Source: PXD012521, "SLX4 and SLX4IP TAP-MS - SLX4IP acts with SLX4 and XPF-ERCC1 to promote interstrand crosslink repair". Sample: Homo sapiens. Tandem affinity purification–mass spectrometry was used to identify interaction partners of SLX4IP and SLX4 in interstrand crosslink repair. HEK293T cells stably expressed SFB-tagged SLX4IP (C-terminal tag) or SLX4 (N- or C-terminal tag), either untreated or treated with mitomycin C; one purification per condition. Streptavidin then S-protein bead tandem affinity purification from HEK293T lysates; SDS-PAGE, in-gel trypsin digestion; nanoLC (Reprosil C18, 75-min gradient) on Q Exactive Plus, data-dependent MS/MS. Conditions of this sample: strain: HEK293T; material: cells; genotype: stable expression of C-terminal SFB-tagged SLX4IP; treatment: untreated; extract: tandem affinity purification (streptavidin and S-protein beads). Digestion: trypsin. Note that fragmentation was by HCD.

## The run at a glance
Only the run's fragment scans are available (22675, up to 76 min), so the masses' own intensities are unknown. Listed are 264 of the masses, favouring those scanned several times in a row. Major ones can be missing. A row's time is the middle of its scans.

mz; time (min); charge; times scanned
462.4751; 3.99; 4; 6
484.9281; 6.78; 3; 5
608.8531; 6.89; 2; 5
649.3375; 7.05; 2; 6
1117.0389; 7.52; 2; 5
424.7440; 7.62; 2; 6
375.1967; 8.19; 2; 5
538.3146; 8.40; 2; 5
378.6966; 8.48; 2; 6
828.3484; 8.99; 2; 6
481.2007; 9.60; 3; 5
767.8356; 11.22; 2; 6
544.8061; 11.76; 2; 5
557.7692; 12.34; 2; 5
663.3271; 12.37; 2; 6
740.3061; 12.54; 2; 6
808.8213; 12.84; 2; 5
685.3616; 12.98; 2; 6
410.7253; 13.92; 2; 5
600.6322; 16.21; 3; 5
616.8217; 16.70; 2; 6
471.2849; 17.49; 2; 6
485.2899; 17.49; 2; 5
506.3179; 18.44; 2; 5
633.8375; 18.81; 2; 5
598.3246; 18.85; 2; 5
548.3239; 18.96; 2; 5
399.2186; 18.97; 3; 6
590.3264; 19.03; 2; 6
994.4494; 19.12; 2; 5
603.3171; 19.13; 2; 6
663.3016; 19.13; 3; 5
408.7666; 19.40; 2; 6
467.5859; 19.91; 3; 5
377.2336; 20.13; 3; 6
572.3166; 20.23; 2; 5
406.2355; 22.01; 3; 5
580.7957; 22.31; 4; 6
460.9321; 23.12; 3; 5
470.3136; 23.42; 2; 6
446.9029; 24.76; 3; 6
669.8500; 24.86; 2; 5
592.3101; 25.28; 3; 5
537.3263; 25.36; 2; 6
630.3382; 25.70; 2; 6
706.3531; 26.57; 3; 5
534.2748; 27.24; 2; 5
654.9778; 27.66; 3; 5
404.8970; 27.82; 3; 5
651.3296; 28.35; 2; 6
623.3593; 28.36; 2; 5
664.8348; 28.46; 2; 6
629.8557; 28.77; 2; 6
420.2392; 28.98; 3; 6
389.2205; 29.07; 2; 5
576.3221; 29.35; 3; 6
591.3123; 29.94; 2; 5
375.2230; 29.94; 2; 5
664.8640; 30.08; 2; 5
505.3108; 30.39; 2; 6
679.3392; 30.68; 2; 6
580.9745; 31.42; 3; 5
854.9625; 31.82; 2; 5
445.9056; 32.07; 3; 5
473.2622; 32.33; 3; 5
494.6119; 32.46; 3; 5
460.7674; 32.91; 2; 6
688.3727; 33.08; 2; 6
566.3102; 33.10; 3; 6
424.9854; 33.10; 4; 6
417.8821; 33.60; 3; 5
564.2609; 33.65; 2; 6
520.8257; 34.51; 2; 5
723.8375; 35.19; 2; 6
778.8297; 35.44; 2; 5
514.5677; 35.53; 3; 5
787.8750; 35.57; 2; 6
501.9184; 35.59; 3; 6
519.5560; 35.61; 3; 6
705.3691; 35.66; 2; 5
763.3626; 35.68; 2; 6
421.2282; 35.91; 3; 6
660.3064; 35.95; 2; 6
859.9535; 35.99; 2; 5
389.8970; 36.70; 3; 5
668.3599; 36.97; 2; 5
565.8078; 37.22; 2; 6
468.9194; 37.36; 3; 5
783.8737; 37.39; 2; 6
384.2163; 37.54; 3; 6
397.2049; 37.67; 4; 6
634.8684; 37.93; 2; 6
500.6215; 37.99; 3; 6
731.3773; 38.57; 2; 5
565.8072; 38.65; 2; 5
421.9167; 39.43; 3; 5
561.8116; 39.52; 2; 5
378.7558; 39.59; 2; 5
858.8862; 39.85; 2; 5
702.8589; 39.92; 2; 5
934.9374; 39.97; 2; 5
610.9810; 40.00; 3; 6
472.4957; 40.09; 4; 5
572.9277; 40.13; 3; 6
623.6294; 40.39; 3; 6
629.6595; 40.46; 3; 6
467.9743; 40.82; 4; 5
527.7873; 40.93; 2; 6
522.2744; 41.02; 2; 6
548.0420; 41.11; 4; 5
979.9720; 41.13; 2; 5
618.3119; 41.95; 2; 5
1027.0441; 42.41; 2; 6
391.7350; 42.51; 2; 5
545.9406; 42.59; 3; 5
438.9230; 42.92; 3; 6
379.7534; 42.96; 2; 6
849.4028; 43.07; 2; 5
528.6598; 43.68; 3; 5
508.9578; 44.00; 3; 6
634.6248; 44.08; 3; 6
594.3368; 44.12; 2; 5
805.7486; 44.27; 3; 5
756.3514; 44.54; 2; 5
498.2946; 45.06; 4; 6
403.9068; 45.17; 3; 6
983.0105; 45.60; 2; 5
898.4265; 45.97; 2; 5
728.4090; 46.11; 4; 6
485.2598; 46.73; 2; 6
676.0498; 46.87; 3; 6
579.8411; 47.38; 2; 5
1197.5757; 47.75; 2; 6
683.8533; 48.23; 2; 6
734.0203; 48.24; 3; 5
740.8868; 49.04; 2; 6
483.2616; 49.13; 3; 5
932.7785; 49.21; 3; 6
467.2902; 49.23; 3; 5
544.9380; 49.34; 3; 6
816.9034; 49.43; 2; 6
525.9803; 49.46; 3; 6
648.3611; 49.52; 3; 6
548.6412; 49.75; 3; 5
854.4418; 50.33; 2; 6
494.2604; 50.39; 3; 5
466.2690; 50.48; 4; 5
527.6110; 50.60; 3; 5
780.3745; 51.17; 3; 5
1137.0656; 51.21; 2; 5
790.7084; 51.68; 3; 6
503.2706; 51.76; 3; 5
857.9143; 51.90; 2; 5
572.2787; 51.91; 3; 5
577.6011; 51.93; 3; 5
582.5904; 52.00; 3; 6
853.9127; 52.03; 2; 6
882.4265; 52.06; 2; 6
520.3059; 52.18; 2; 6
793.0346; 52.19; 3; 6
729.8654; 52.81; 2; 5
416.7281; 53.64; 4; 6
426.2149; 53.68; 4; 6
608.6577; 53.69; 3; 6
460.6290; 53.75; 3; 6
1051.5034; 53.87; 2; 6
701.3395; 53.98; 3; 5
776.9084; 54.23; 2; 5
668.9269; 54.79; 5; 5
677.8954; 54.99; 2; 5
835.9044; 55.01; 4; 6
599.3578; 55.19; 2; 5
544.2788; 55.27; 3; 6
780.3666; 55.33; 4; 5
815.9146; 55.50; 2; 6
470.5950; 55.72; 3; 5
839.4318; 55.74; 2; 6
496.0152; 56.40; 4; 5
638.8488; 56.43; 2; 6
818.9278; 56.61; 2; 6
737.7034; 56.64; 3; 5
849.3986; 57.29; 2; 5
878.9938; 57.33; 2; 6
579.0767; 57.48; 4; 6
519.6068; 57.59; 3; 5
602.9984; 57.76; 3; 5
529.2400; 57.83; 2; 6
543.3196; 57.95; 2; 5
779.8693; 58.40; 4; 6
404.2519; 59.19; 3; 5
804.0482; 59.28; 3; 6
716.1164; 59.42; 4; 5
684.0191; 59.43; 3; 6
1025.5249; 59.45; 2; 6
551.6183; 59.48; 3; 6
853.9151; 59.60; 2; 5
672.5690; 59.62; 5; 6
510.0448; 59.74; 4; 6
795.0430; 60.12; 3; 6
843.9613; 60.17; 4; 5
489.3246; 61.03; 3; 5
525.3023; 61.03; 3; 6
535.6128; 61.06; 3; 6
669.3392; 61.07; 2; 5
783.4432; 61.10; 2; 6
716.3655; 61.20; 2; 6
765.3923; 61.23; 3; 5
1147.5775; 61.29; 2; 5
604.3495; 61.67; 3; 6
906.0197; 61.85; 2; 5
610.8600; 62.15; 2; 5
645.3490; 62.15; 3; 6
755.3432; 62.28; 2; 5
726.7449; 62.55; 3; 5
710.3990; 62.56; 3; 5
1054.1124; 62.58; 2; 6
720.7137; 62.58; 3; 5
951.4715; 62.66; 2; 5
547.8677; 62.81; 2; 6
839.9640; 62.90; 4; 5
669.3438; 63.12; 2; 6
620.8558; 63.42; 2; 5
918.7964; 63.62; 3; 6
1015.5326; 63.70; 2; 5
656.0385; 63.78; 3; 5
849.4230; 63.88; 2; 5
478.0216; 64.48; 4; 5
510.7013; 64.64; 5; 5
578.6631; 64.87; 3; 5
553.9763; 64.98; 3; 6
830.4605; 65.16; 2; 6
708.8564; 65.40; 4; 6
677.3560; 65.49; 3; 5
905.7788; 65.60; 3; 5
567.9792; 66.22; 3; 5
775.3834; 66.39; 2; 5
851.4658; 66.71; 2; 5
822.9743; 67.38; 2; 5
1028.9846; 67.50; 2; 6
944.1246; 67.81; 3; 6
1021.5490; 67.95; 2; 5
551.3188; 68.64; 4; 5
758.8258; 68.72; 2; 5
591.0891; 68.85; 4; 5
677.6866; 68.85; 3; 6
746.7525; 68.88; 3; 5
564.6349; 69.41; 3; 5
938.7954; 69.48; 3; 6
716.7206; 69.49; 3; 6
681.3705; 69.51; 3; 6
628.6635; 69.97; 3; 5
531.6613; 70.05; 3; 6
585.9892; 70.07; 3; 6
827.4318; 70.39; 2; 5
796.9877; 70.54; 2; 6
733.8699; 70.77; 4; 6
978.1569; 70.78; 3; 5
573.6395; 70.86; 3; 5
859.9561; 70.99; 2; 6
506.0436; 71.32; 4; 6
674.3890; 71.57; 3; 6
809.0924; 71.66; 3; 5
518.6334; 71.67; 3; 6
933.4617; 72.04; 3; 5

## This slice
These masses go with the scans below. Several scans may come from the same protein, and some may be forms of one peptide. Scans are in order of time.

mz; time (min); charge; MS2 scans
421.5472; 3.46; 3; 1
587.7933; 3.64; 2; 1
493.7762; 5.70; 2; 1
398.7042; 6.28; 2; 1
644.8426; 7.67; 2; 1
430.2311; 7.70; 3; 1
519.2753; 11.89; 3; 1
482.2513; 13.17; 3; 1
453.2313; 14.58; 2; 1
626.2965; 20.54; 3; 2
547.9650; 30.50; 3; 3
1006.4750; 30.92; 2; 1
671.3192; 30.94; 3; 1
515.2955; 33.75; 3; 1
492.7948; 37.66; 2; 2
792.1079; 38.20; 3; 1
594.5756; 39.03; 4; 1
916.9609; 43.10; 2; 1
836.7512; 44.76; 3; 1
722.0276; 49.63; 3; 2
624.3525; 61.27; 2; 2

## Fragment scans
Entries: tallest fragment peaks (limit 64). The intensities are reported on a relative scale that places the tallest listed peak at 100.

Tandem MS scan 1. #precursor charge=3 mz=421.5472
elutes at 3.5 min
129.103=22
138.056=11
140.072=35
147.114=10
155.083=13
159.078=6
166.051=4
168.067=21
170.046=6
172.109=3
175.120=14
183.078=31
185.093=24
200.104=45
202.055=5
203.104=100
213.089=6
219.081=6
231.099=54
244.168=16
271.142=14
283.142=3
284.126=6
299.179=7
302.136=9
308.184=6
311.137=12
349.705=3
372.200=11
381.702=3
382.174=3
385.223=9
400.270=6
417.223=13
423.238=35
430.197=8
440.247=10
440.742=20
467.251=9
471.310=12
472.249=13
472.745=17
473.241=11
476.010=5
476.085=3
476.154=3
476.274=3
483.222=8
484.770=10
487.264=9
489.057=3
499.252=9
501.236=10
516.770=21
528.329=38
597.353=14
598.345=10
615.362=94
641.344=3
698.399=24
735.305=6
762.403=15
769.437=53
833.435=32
Top hit: TEAQAM[+15.9949]SGARPK
Confidence: 0.99
Source protein: G-protein coupled receptor-associated sorting protein 2 (GPRASP2, Q96D09)
Peak identities:
129.103	y1-H2O
147.114	y1
172.109	int(AQ-CO)
200.104	int(AQ)
203.104	a2
213.089	b2-H2O
219.081	int(AM[+15.9949])
231.099	b2
244.168	y2
271.142	int(AQA)
284.126	b3-H2O
299.179	y6-H2O^2
302.136	b3
308.184	y6^2
349.705	y7-CH4SO^2
372.200	int(SGAR)
381.702	y7^2
385.223	y8-CH4SO^2
400.270	y3
417.223	y8^2
430.197	b4
471.310	y4
472.249	y9-H2O^2
472.745	y9-NH3^2
473.241	a5
483.222	b5-H2O
484.770	y10-CH4SO^2
501.236	b5
516.770	y10^2
528.329	y5
597.353	y6-H2O
615.362	y6
698.399	y7-CH4SO
735.305	b7
762.403	y7
769.437	y8-CH4SO
833.435	y8

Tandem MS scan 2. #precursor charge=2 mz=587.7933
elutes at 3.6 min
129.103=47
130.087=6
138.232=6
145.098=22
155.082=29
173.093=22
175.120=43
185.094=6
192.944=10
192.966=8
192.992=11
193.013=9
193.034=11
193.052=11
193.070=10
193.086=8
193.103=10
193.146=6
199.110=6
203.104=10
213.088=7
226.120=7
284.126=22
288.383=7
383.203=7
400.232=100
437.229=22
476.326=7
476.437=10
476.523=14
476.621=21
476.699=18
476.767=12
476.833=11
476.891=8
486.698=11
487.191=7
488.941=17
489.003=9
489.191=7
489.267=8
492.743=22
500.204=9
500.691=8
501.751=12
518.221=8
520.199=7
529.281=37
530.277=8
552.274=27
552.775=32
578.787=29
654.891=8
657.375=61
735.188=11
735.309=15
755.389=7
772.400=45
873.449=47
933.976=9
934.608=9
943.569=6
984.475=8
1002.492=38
Top hit: ATETDKEPQR
Confidence: 0.99
Source protein: Kinesin-like protein KIF1A (KIF1A, Q12756)
Peak identities:
145.098	a2
155.082	b2-H2O
173.093	b2
175.120	y1
226.120	int(PQ)
284.126	b3-H2O
383.203	y3-NH3
400.232	y3
437.229	y7^2
492.743	y8-H2O^2
500.204	b5-H2O
501.751	y8^2
529.281	y4
552.274	y9^2
552.775	y9^2 isotope
578.787	p-H2O^2
657.375	y5
772.400	y6
873.449	y7
984.475	y8-H2O
1002.492	y8

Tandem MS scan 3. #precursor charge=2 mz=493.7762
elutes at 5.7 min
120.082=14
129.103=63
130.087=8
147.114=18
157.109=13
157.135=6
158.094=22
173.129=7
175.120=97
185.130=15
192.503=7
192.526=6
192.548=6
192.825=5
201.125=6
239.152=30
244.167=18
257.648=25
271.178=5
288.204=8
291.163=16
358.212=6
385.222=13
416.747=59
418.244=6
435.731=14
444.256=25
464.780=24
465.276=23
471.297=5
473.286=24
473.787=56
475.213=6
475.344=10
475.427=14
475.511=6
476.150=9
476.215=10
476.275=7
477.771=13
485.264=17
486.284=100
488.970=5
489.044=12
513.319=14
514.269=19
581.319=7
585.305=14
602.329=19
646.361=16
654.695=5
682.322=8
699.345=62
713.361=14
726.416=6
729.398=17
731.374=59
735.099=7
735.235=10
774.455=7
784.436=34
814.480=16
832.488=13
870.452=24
Top hit: VREEANIR
Confidence: 0.99
Source protein: G-protein coupled receptor-associated sorting protein 2 (GPRASP2, Q96D09)
Peak identities:
157.109	y1-H2O
158.094	y1-NH3
175.120	y1
239.152	b2-NH3
271.178	y2-NH3
288.204	y2
385.222	b3
435.731	y7-NH3^2
473.286	y4
485.264	p-NH3^2
514.269	b4
585.305	b5
602.329	y5
682.322	b6-NH3
699.345	b6
713.361	y6-H2O
731.374	y6
870.452	y7-NH3

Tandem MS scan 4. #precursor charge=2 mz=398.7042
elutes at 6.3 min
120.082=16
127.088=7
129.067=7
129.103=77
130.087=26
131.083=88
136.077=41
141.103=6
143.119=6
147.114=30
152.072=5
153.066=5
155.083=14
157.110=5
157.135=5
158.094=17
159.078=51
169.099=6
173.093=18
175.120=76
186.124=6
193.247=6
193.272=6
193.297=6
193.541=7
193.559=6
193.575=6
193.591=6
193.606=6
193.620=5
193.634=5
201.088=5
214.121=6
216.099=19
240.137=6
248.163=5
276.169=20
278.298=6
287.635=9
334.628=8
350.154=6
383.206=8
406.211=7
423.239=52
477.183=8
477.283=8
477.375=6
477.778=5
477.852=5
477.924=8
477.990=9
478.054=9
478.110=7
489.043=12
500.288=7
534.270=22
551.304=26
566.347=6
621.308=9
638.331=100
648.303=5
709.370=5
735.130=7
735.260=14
Top hit: SASQFTR
Confidence: 0.99
Source protein: G-protein coupled receptor-associated sorting protein 2 (GPRASP2, Q96D09) (or a close relative)
Peak identities:
120.082	F immonium
131.083	a2
157.110	y1-H2O
158.094	y1-NH3
159.078	b2
175.120	y1
216.099	int(SQ)
276.169	y2
406.211	y3-NH3
423.239	y3
534.270	y4-NH3
551.304	y4
621.308	y5-NH3
638.331	y5
709.370	y6

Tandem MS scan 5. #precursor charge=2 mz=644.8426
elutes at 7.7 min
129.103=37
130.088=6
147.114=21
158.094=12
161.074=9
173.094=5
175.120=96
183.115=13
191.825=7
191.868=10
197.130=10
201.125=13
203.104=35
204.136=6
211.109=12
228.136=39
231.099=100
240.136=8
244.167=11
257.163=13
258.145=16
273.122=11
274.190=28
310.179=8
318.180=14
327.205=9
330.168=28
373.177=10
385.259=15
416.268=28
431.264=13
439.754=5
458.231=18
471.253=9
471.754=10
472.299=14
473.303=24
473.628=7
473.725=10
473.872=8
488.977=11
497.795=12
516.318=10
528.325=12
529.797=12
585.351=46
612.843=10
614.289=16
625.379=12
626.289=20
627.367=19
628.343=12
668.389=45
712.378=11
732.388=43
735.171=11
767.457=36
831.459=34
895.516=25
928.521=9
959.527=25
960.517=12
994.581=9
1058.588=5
Top hit: TEVQVM[+15.9949]GGARPK
Confidence: 0.99
Source protein: G-protein coupled receptor-associated sorting protein 2 (GPRASP2, Q96D09)
Peak identities:
129.103	y1-H2O
130.088	y1-NH3
147.114	y1
203.104	a2
231.099	b2
244.167	y2
327.205	int(VQV)
330.168	b3
458.231	b4
471.754	y9-NH3^2
497.795	y10-CH4SO^2
528.325	y5
529.797	y10^2
585.351	y6
612.843	p-CH4SO^2
668.389	y7-CH4SO
732.388	y7
767.457	y8-CH4SO
831.459	y8
895.516	y9-CH4SO
994.581	y10-CH4SO
1058.588	y10

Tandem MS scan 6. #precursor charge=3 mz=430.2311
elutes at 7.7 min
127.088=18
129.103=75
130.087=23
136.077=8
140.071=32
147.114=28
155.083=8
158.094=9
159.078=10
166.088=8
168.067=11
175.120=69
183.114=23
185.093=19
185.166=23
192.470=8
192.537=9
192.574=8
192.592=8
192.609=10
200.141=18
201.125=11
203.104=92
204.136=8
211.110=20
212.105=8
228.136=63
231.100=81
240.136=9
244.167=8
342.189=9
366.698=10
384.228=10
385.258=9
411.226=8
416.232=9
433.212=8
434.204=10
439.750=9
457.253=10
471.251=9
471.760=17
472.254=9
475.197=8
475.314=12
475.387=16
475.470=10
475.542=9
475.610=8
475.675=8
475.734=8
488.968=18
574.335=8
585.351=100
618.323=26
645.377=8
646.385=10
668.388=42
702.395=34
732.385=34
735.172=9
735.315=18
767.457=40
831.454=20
The same neutral mass as scan 5, in a different charge state and at about the same time. The peaks in common include scan 5's b2, y1, y2, y6, y7 and y8.
Top hit: TEVQVM[+15.9949]GGARPK
Confidence: 0.99
Source protein: G-protein coupled receptor-associated sorting protein 2 (GPRASP2, Q96D09)
Peak identities:
129.103	y1-H2O
130.087	y1-NH3
147.114	y1
203.104	a2
231.100	b2
244.167	y2
342.189	int(GGAR)
366.698	y7^2
416.232	y8^2
585.351	y6
668.388	y7-CH4SO
732.385	y7
767.457	y8-CH4SO
831.454	y8

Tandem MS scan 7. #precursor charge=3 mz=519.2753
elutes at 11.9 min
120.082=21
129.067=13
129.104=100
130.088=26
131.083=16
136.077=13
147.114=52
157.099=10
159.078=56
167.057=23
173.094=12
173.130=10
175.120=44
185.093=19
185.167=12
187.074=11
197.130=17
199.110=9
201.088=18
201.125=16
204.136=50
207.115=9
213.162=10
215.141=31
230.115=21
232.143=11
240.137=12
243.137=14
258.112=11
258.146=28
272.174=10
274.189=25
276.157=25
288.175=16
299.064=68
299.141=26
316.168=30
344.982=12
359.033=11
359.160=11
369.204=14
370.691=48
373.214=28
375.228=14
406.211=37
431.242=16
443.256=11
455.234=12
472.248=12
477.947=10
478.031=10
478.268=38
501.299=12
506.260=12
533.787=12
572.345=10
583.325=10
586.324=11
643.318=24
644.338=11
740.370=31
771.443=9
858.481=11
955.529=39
Top hit: TGAEIEPSAQAKPEK
Confidence: 0.99
Source protein: G-protein coupled receptor-associated sorting protein 2 (GPRASP2, Q96D09)
Peak identities:
129.104	y1-H2O
130.088	y1-NH3
131.083	a2
147.114	y1
159.078	b2
230.115	b3
258.112	int(GAE)
258.146	y2-H2O
276.157	y2
359.160	b4
373.214	y3
472.248	b5
478.268	y9^2
533.787	y10-H2O^2
572.345	y5
583.325	int(PSAQAK)
771.443	y7
858.481	y8
955.529	y9

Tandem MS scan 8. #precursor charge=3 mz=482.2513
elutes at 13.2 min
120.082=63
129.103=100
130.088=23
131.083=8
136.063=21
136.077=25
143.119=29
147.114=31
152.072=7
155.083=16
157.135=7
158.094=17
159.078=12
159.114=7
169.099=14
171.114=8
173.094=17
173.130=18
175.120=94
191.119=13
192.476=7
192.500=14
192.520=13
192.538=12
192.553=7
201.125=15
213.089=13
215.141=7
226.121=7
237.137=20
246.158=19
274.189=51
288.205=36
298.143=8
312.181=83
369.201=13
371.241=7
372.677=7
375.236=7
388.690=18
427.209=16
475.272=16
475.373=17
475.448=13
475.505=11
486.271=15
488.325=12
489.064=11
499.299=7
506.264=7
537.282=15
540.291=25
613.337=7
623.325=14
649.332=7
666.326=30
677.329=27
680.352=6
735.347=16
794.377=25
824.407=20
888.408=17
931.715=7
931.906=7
Top hit: KLESVGSGM[+15.9949]LDHR
Confidence: 0.99
Source protein: Amyloid-beta A4 precursor protein-binding family A member 2 (APBA2, Q99767)
Peak identities:
158.094	y1-NH3
175.120	y1
312.181	y2
372.677	y6^2
427.209	y3
540.291	y4
680.352	y6-CH4SO
824.407	y8-CH4SO
888.408	y8

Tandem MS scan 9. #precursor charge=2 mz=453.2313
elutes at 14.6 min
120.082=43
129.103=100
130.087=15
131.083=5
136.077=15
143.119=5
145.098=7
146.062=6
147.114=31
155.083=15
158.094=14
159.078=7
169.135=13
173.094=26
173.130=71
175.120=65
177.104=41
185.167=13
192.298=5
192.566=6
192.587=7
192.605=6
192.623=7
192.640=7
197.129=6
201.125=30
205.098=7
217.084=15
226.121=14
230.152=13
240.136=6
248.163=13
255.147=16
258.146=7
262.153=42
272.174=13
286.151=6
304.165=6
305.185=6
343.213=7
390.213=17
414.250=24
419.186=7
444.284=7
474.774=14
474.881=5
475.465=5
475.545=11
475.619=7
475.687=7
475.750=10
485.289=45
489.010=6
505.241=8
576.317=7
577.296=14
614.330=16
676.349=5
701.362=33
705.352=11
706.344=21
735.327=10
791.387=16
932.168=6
Top hit: GFSEAAAPR
Confidence: 0.99
Source protein: Condensin-2 complex subunit G2 (NCAPG2, Q86XI2)
Peak identities:
120.082	F immonium
158.094	y1-NH3
175.120	y1
177.104	a2
205.098	b2
240.136	int(AAP)
255.147	y2-NH3
272.174	y2
343.213	y3
414.250	y4
485.289	y5
614.330	y6
701.362	y7

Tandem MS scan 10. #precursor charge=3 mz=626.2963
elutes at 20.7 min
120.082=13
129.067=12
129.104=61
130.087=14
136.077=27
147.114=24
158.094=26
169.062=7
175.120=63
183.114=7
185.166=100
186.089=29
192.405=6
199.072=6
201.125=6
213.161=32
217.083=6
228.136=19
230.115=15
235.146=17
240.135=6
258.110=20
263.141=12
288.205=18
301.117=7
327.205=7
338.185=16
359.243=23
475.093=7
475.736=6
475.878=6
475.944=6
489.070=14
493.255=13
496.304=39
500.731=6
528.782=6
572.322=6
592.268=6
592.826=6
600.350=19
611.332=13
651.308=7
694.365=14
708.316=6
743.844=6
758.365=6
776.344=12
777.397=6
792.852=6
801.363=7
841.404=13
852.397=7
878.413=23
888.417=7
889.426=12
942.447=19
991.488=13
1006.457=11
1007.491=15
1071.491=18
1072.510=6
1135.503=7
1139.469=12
Top hit: VLNADTQETM[+15.9949]M[+15.9949]DHALR
Confidence: 0.99
Source protein: Amyloid-beta A4 precursor protein-binding family A member 2 (APBA2, Q99767)
Peak identities:
158.094	y1-NH3
175.120	y1
185.166	a2
213.161	b2
288.205	y2
301.117	int(NAD)
327.205	b3
359.243	y3
496.304	y4
611.332	y5
694.365	y6-CH4SO
758.365	y6
841.404	y7-CH4SO
1006.457	y8
1071.491	y9-CH4SO
1135.503	y9

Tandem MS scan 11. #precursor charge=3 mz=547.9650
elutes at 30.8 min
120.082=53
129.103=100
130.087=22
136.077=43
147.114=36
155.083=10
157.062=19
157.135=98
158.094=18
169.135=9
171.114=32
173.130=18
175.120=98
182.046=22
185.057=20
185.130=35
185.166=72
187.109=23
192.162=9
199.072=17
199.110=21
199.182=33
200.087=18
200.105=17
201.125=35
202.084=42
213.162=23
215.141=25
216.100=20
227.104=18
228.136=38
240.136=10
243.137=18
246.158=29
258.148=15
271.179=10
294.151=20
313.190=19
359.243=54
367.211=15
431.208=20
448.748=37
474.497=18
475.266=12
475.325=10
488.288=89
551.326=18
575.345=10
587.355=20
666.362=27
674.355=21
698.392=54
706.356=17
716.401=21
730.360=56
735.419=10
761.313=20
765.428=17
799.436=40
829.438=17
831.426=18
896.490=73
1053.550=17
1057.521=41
Top hit: IVQALSNSVGEIHM[+15.9949]K
Confidence: 0.90
Source protein: Amyloid-beta A4 precursor protein-binding family A member 2 (APBA2, Q99767)
Peak identities:
129.103	y1-H2O
130.087	y1-NH3
147.114	y1
185.166	a2
213.162	b2
294.151	y2
367.211	y3-CH4SO
431.208	y3
666.362	b13-NH3^2
706.356	y13-H2O^2
730.360	y6
765.428	y7-CH4SO
829.438	y7

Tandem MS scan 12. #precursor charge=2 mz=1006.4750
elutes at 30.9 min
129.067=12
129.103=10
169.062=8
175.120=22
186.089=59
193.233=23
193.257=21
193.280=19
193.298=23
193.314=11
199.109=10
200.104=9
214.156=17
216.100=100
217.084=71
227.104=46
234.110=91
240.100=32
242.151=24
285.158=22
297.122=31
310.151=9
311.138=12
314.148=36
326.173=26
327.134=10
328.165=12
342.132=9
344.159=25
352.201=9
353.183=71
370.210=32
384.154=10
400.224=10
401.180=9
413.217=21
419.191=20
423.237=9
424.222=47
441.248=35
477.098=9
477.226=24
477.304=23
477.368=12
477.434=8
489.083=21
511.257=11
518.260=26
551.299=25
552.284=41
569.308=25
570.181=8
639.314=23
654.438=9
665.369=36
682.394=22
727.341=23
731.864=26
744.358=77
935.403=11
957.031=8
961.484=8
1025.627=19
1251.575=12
Top hit: QLQAQIDNQNDPEVGQQS
Confidence: 0.99
Source protein: G-protein coupled receptor-associated sorting protein 2 (GPRASP2, Q96D09)
Peak identities:
186.089	int(GQ)
199.109	int(PE-CO)
200.104	int(QA)
214.156	a2
216.100	y2-H2O
217.084	y2-NH3
227.104	int(PE)
234.110	y2
242.151	b2
285.158	int(VGQ)
314.148	int(GQQ)
326.173	int(PEV)
327.134	int(NDP)
328.165	int(QAQ)
342.132	int(DPE)
344.159	y3-H2O
352.201	b3-H2O
353.183	b3-NH3
370.210	b3
401.180	y4-H2O
413.217	int(VGQQ)
419.191	y4
423.237	b4-H2O
424.222	b4-NH3
441.248	b4
511.257	int(PEVGQ)
518.260	y5
551.299	b5-H2O
552.284	b5-NH3
569.308	b5
639.314	int(PEVGQQ)
665.369	b6-NH3
682.394	b6
744.358	y7
1251.575	b11-NH3

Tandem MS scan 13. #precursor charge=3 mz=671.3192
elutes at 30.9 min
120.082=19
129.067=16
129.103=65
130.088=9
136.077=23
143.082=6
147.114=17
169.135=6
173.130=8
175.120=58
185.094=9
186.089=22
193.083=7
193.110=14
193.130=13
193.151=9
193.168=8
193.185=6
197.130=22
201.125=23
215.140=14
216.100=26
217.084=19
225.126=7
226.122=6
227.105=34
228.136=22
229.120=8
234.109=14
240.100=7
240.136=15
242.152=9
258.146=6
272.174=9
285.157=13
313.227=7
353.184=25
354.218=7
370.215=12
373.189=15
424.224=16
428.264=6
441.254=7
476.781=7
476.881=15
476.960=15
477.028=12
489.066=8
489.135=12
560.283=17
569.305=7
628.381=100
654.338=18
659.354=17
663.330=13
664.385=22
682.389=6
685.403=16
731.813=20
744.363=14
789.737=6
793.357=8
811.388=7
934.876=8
The same neutral mass as scan 12, in a different charge state and at about the same time. The peaks in common include scan 12's b2, b3, b4, b5, b6, y2 and y7.
Top hit: QLQAQIDNQNDPEVGQQS
Confidence: 0.90
Source protein: G-protein coupled receptor-associated sorting protein 2 (GPRASP2, Q96D09)
Peak identities:
216.100	y2-H2O
217.084	y2-NH3
225.126	b2-NH3
234.109	y2
242.152	b2
353.184	b3-NH3
370.215	b3
424.224	b4-NH3
441.254	b4
569.305	b5
664.385	b6-H2O
682.389	b6
744.363	y7

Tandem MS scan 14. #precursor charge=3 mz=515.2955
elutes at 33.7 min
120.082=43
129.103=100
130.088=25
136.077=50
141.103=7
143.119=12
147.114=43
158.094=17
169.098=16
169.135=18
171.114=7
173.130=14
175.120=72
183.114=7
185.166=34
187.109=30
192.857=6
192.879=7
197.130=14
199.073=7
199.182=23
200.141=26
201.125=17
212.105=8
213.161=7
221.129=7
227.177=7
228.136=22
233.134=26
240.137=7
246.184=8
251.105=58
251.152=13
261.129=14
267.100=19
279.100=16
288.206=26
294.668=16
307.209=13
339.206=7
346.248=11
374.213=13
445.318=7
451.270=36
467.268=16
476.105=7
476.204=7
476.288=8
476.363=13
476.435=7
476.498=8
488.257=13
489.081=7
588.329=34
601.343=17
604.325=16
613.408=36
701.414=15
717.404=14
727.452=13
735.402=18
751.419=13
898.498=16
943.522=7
Top hit: M[+15.9949]LLNLSENPAVAKK
Confidence: 0.99
Source protein: G-protein coupled receptor-associated sorting protein 2 (GPRASP2, Q96D09)
Peak identities:
129.103	y1-H2O
130.088	y1-NH3
147.114	y1
197.130	b2-CH4SO
233.134	a2
261.129	b2
307.209	y6^2
346.248	y3
374.213	b3
445.318	y4
488.257	b4
601.343	b5
613.408	y6
727.452	y7
943.522	y9

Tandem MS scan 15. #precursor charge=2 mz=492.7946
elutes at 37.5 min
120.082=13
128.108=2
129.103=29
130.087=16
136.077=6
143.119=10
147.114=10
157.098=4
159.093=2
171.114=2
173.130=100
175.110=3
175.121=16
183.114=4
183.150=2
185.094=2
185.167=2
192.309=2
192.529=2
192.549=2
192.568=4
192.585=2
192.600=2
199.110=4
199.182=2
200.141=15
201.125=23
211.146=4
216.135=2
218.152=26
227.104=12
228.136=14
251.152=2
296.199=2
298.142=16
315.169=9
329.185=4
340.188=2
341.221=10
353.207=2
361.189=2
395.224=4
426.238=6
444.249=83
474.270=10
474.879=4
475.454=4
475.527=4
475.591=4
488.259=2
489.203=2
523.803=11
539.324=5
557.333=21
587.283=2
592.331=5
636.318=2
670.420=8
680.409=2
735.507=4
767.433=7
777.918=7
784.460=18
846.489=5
Top hit: SLNLLPEAK
Confidence: 0.99
Source protein: Amyloid-beta A4 precursor protein-binding family A member 2 (APBA2, Q99767)
Peak identities:
129.103	y1-H2O
130.087	y1-NH3
147.114	y1
173.130	a2
183.114	b2-H2O
183.150	int(LP-CO)
199.110	int(PE-CO)
200.141	y2-H2O
201.125	b2
211.146	int(LP)
218.152	y2
227.104	int(PE)
228.136	int(LN)
298.142	b3-NH3
315.169	b3
329.185	y3-H2O
340.188	int(LPE)
341.221	int(LNL)
426.238	y4-H2O
444.249	y4
539.324	y5-H2O
557.333	y5
670.420	y6
767.433	b7
784.460	y7

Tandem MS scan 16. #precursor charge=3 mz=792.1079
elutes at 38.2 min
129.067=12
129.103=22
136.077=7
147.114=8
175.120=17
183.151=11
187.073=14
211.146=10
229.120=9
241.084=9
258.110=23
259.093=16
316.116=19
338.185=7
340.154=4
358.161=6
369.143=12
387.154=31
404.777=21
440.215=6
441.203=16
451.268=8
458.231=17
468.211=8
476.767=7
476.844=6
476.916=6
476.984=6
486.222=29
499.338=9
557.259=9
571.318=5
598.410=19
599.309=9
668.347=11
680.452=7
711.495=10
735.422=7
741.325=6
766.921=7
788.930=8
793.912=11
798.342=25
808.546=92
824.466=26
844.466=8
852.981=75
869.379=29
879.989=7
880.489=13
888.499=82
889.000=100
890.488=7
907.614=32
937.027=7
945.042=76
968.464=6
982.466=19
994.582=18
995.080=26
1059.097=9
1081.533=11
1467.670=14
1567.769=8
Top hit: AGEEVIAGPERENDVPLVVRPK
Confidence: 0.99
Source protein: G-protein coupled receptor-associated sorting protein 2 (GPRASP2, Q96D09)
Peak identities:
129.067	b2
129.103	y1-H2O
147.114	y1
183.151	int(PL-CO)
187.073	int(GE)
211.146	int(PL)
229.120	int(EV)
241.084	int(EE-H2O)
258.110	b3
259.093	int(EE)
316.116	int(GEE)
340.154	int(EEV-H2O)
358.161	int(EEV)
369.143	b4-H2O
387.154	b4
404.777	y7^2
458.231	a5
468.211	b5-H2O
486.222	b5
499.338	y4
598.410	y5
599.309	b6
711.495	y6
741.325	int(PEREND)
808.546	y7
824.466	y14^2
844.466	y15-NH3^2
852.981	y15^2
879.989	y16-NH3^2
880.489	y16-NH3^2 isotope
888.499	y16^2
889.000	y16^2 isotope
907.614	y8
945.042	y17^2
994.582	y18^2
995.080	y18^2 isotope
1059.097	y19^2
1467.670	b14

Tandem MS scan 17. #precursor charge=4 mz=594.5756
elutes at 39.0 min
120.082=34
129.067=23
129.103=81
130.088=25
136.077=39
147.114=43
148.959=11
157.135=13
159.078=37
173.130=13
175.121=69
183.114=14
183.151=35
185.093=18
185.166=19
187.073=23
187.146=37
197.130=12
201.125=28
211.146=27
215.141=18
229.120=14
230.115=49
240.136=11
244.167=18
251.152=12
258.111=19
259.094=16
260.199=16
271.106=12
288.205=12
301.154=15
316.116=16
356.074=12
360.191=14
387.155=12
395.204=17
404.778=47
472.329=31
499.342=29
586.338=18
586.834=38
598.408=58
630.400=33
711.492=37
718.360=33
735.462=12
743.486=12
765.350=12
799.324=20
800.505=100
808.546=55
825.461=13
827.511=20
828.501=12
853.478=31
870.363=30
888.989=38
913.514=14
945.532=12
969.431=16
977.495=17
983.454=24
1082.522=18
Against scan 16, the neutral mass is about 0.97 Da heavier. Recurring here: that scan's b3, b4, y1, y4, y5, y6, y7 and y7^2. Shifted by that mass, divided by the ion's charge: scan 16's y15^2 to 853.478, y16^2 to 888.989, y17^2 to 945.532.
Top hit: AGEEVIAGPEREN[+0.9840]DVPLVVRPK
Confidence: 0.85
Also possible: something else, probability 0.15
Source protein: G-protein coupled receptor-associated sorting protein 2 (GPRASP2, Q96D09)
Peak identities:
129.067	b2
129.103	y1-H2O
130.088	y1-NH3
147.114	y1
230.115	a3
244.167	y2
258.111	b3
316.116	int(GEE)
387.155	b4
404.778	y7^2
499.342	y4
598.408	y5
711.492	y6
808.546	y7
853.478	y15^2
888.989	y16^2
945.532	y17^2

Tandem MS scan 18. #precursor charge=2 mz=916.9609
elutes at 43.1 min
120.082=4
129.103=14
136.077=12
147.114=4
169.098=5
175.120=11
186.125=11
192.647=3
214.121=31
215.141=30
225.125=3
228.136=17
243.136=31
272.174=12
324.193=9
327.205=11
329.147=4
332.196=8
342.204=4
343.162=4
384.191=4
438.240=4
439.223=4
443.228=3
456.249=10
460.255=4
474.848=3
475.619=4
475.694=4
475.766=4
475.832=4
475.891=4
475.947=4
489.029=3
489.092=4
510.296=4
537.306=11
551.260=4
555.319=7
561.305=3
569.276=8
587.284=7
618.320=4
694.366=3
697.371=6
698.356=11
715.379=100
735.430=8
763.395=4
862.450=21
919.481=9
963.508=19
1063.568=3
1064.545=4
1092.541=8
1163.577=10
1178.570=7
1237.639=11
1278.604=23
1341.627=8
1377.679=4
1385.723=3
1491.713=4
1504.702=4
Top hit: ELVNVDAETFPGTQGQK
Confidence: 0.99
Source protein: G-protein coupled receptor-associated sorting protein 2 (GPRASP2, Q96D09)
Peak identities:
120.082	F immonium
129.103	y1-H2O
147.114	y1
186.125	int(VN-CO)
214.121	int(VN)
215.141	a2
225.125	b2-H2O
243.136	b2
324.193	b3-H2O
327.205	int(LVN)
329.147	int(NVD)
332.196	y3
342.204	b3
384.191	int(PGTQ)
438.240	b4-H2O
439.223	b4-NH3
443.228	y4-NH3
456.249	b4
460.255	y4
537.306	b5-H2O
555.319	b5
561.305	y5
569.276	int(PGTQGQ)
618.320	y6
697.371	y7-H2O
698.356	y7-NH3
715.379	y7
862.450	y8
963.508	y9
1092.541	y10
1163.577	y11
1278.604	y12
1377.679	y13
1491.713	y14

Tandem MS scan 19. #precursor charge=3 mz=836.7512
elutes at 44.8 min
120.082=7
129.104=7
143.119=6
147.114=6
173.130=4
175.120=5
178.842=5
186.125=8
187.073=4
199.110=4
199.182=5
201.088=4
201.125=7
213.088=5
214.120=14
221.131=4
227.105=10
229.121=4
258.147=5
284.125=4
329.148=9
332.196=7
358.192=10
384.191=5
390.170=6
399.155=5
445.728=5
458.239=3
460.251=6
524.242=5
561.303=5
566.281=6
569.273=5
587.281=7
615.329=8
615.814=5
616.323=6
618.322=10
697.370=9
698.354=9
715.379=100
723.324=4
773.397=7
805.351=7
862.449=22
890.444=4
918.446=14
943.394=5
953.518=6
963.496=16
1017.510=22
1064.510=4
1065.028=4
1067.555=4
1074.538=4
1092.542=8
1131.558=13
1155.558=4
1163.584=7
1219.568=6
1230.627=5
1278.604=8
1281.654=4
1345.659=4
Compared with scan 18, the neutral mass is about 675.32 Da heavier. Recurring here: that scan's y5, y6, y7, y8, y9, y10, y11 and y12. Moved by the same mass: that scan's b2 to 918.446 (b8 here), b3 to 1017.510 (b9 here), b4 to 1131.558 (b10 here), b5 to 1230.627 (b11 here).
Top hit: GLSM[+15.9949]DRELVNVDAETFPGTQGQK
Confidence: 0.99
Source protein: G-protein coupled receptor-associated sorting protein 2 (GPRASP2, Q96D09)
Peak identities:
120.082	F immonium
129.104	y1-H2O
143.119	a2
147.114	y1
173.130	int(LS-CO)
186.125	int(VN-CO)
187.073	int(DA)
201.088	int(AE)
201.125	int(LS)
214.120	int(VN)
258.147	b3
329.148	int(NVD)
332.196	y3
358.192	y7^2
384.191	int(PGTQ)
460.251	y4
561.303	y5
566.281	b10^2
569.273	int(PGTQGQ)
615.814	b11^2
618.322	y6
697.370	y7-H2O
698.354	y7-NH3
715.379	y7
805.351	b7
862.449	y8
890.444	a8
918.446	b8
953.518	b9-CH4SO
963.496	y9
1017.510	b9
1067.555	b10-CH4SO
1074.538	y10-H2O
1092.542	y10
1131.558	b10
1163.584	y11
1230.627	b11
1278.604	y12
1281.654	b12-CH4SO
1345.659	b12

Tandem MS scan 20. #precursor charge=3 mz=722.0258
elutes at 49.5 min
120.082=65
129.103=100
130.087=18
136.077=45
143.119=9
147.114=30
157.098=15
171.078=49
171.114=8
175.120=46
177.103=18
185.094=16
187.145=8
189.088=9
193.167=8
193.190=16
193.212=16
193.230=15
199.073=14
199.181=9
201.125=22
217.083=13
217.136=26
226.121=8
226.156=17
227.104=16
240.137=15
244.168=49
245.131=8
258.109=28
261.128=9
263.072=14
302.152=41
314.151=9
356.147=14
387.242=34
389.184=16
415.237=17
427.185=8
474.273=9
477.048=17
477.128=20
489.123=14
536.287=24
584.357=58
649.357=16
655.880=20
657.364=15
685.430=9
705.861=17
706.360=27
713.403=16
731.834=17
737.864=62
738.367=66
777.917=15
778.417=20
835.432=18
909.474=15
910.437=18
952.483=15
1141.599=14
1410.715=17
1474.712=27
Top hit: STSPFGIPEEASEM[+15.9949]LEAKPK
Confidence: 0.90
Source protein: G-protein coupled receptor-associated sorting protein 2 (GPRASP2, Q96D09)
Peak identities:
120.082	F immonium
129.103	y1-H2O
130.087	y1-NH3
147.114	y1
171.078	b2-H2O
189.088	b2
226.156	y2-H2O
244.168	y2
258.109	b3-H2O
302.152	int(PFG)
356.147	int(PEE)
389.184	int(SPFG)
415.237	int(PFGI)
427.185	int(PEEA)
685.430	y6
705.861	y13-CH4SO^2
706.360	y13-CH4SO^2 isotope
737.864	y13^2
738.367	y13^2 isotope
1410.715	y13-CH4SO
1474.712	y13

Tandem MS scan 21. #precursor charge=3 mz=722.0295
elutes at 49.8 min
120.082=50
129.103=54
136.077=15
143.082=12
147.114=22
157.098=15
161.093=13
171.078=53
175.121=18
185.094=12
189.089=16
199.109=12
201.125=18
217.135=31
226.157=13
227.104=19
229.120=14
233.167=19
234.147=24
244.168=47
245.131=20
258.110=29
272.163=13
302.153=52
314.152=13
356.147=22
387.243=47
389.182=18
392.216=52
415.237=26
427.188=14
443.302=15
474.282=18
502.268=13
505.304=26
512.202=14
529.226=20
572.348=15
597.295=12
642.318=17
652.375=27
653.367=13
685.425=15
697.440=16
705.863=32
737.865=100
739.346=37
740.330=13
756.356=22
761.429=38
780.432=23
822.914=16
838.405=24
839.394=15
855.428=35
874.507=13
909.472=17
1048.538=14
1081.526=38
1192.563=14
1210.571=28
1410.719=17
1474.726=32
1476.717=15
The same precursor as scan 20 and at about the same time. The peaks in common include scan 20's b2, y1, y2, y6, y13 and y13^2.
Top hit: STSPFGIPEEASEM[+15.9949]LEAKPK
Confidence: 0.90
Source protein: G-protein coupled receptor-associated sorting protein 2 (GPRASP2, Q96D09)
Peak identities:
120.082	F immonium
129.103	y1-H2O
147.114	y1
161.093	a2
171.078	b2-H2O
189.089	b2
226.157	y2-H2O
244.168	y2
258.110	b3-H2O
302.153	int(PFG)
356.147	int(PEE)
389.182	int(SPFG)
415.237	int(PFGI)
427.188	int(PEEA)
443.302	y4
572.348	y5
685.425	y6
705.863	y13-CH4SO^2
737.865	y13^2
822.914	y15^2
1048.538	y9
1410.719	y13-CH4SO
1474.726	y13
Apparently also in the isolation window: LGEDNINVVEGNEQFISASK (3+, m/z 721.70): y2 234.147, y4 392.216, y5 505.304, b5 529.226, b6 642.318, y6 652.375, b7 756.356, y7 780.432, b8 855.428, y8 909.472

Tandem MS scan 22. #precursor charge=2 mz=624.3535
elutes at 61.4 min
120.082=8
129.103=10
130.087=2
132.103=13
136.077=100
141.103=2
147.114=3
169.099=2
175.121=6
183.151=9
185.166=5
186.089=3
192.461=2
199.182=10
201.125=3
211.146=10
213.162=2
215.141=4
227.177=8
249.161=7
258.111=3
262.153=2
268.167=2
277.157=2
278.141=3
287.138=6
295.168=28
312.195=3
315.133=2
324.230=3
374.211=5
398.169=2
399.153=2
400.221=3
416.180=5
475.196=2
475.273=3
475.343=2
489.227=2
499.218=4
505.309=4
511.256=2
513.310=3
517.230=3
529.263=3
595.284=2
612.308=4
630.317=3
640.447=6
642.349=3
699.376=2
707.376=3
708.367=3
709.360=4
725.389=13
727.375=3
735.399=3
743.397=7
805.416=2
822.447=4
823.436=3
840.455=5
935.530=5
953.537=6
Top hit: LLTGQETPLYI
Confidence: 0.99
Source protein: Amyloid-beta A4 precursor protein-binding family A member 2 (APBA2, Q99767)
Peak identities:
132.103	y1
136.077	Y immonium
183.151	int(PL-CO)
186.089	int(GQ)
199.182	a2
211.146	int(PL)
215.141	int(LT)
227.177	b2
258.111	int(QE)
277.157	y2-H2O
287.138	int(TGQ)
295.168	y2
312.195	int(TPL)
315.133	int(GQE)
374.211	int(PLY)
400.221	int(LTGQ)
416.180	int(TGQE)
505.309	y4
513.310	b5
642.349	b6
725.389	b7-H2O
735.399	y6
743.397	b7
822.447	b8-H2O
823.436	b8-NH3
840.455	b8
935.530	b9-H2O
953.537	b9

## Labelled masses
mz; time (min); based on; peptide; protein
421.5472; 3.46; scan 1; TEAQAM[+15.9949]SGARPK; GPRASP2
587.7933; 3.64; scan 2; ATETDKEPQR; KIF1A
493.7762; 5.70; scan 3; VREEANIR; GPRASP2
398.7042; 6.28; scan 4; SASQFTR; GPRASP2 (or a close relative)
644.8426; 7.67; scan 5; TEVQVM[+15.9949]GGARPK; GPRASP2
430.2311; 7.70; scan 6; TEVQVM[+15.9949]GGARPK; GPRASP2
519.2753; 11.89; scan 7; TGAEIEPSAQAKPEK; GPRASP2
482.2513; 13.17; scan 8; KLESVGSGM[+15.9949]LDHR; APBA2
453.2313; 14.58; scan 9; GFSEAAAPR; NCAPG2
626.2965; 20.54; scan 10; VLNADTQETM[+15.9949]M[+15.9949]DHALR; APBA2
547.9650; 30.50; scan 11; IVQALSNSVGEIHM[+15.9949]K; APBA2
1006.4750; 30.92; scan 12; QLQAQIDNQNDPEVGQQS; GPRASP2
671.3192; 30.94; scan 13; QLQAQIDNQNDPEVGQQS; GPRASP2
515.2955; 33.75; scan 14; M[+15.9949]LLNLSENPAVAKK; GPRASP2
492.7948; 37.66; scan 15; SLNLLPEAK; APBA2
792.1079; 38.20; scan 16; AGEEVIAGPERENDVPLVVRPK; GPRASP2
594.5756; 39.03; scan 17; AGEEVIAGPEREN[+0.9840]DVPLVVRPK; GPRASP2
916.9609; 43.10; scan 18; ELVNVDAETFPGTQGQK; GPRASP2
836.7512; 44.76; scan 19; GLSM[+15.9949]DRELVNVDAETFPGTQGQK; GPRASP2
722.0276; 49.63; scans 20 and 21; STSPFGIPEEASEM[+15.9949]LEAKPK; GPRASP2
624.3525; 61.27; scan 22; LLTGQETPLYI; APBA2

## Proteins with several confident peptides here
- Scans 1, 3, 4, 5, 6, 7, 12, 13, 14, 16, 17, 18, 19, 20 and 21: 11 peptides of G-protein coupled receptor-associated sorting protein 2 (GPRASP2, Q96D09). These scans cover residues 2-16, 18-39, 64-87, 168-190, 308-315, 510-529, 625-631, 741-754 and 821-838 of its 838 residues. 1 of the peptides could also come from a close relative.
- Scans 8, 10, 11, 15 and 22: 5 peptides of Amyloid-beta A4 precursor protein-binding family A member 2 (APBA2, Q99767). These scans cover residues 5-17, 283-291, 440-455, 716-730 and 739-749 of its 749 residues.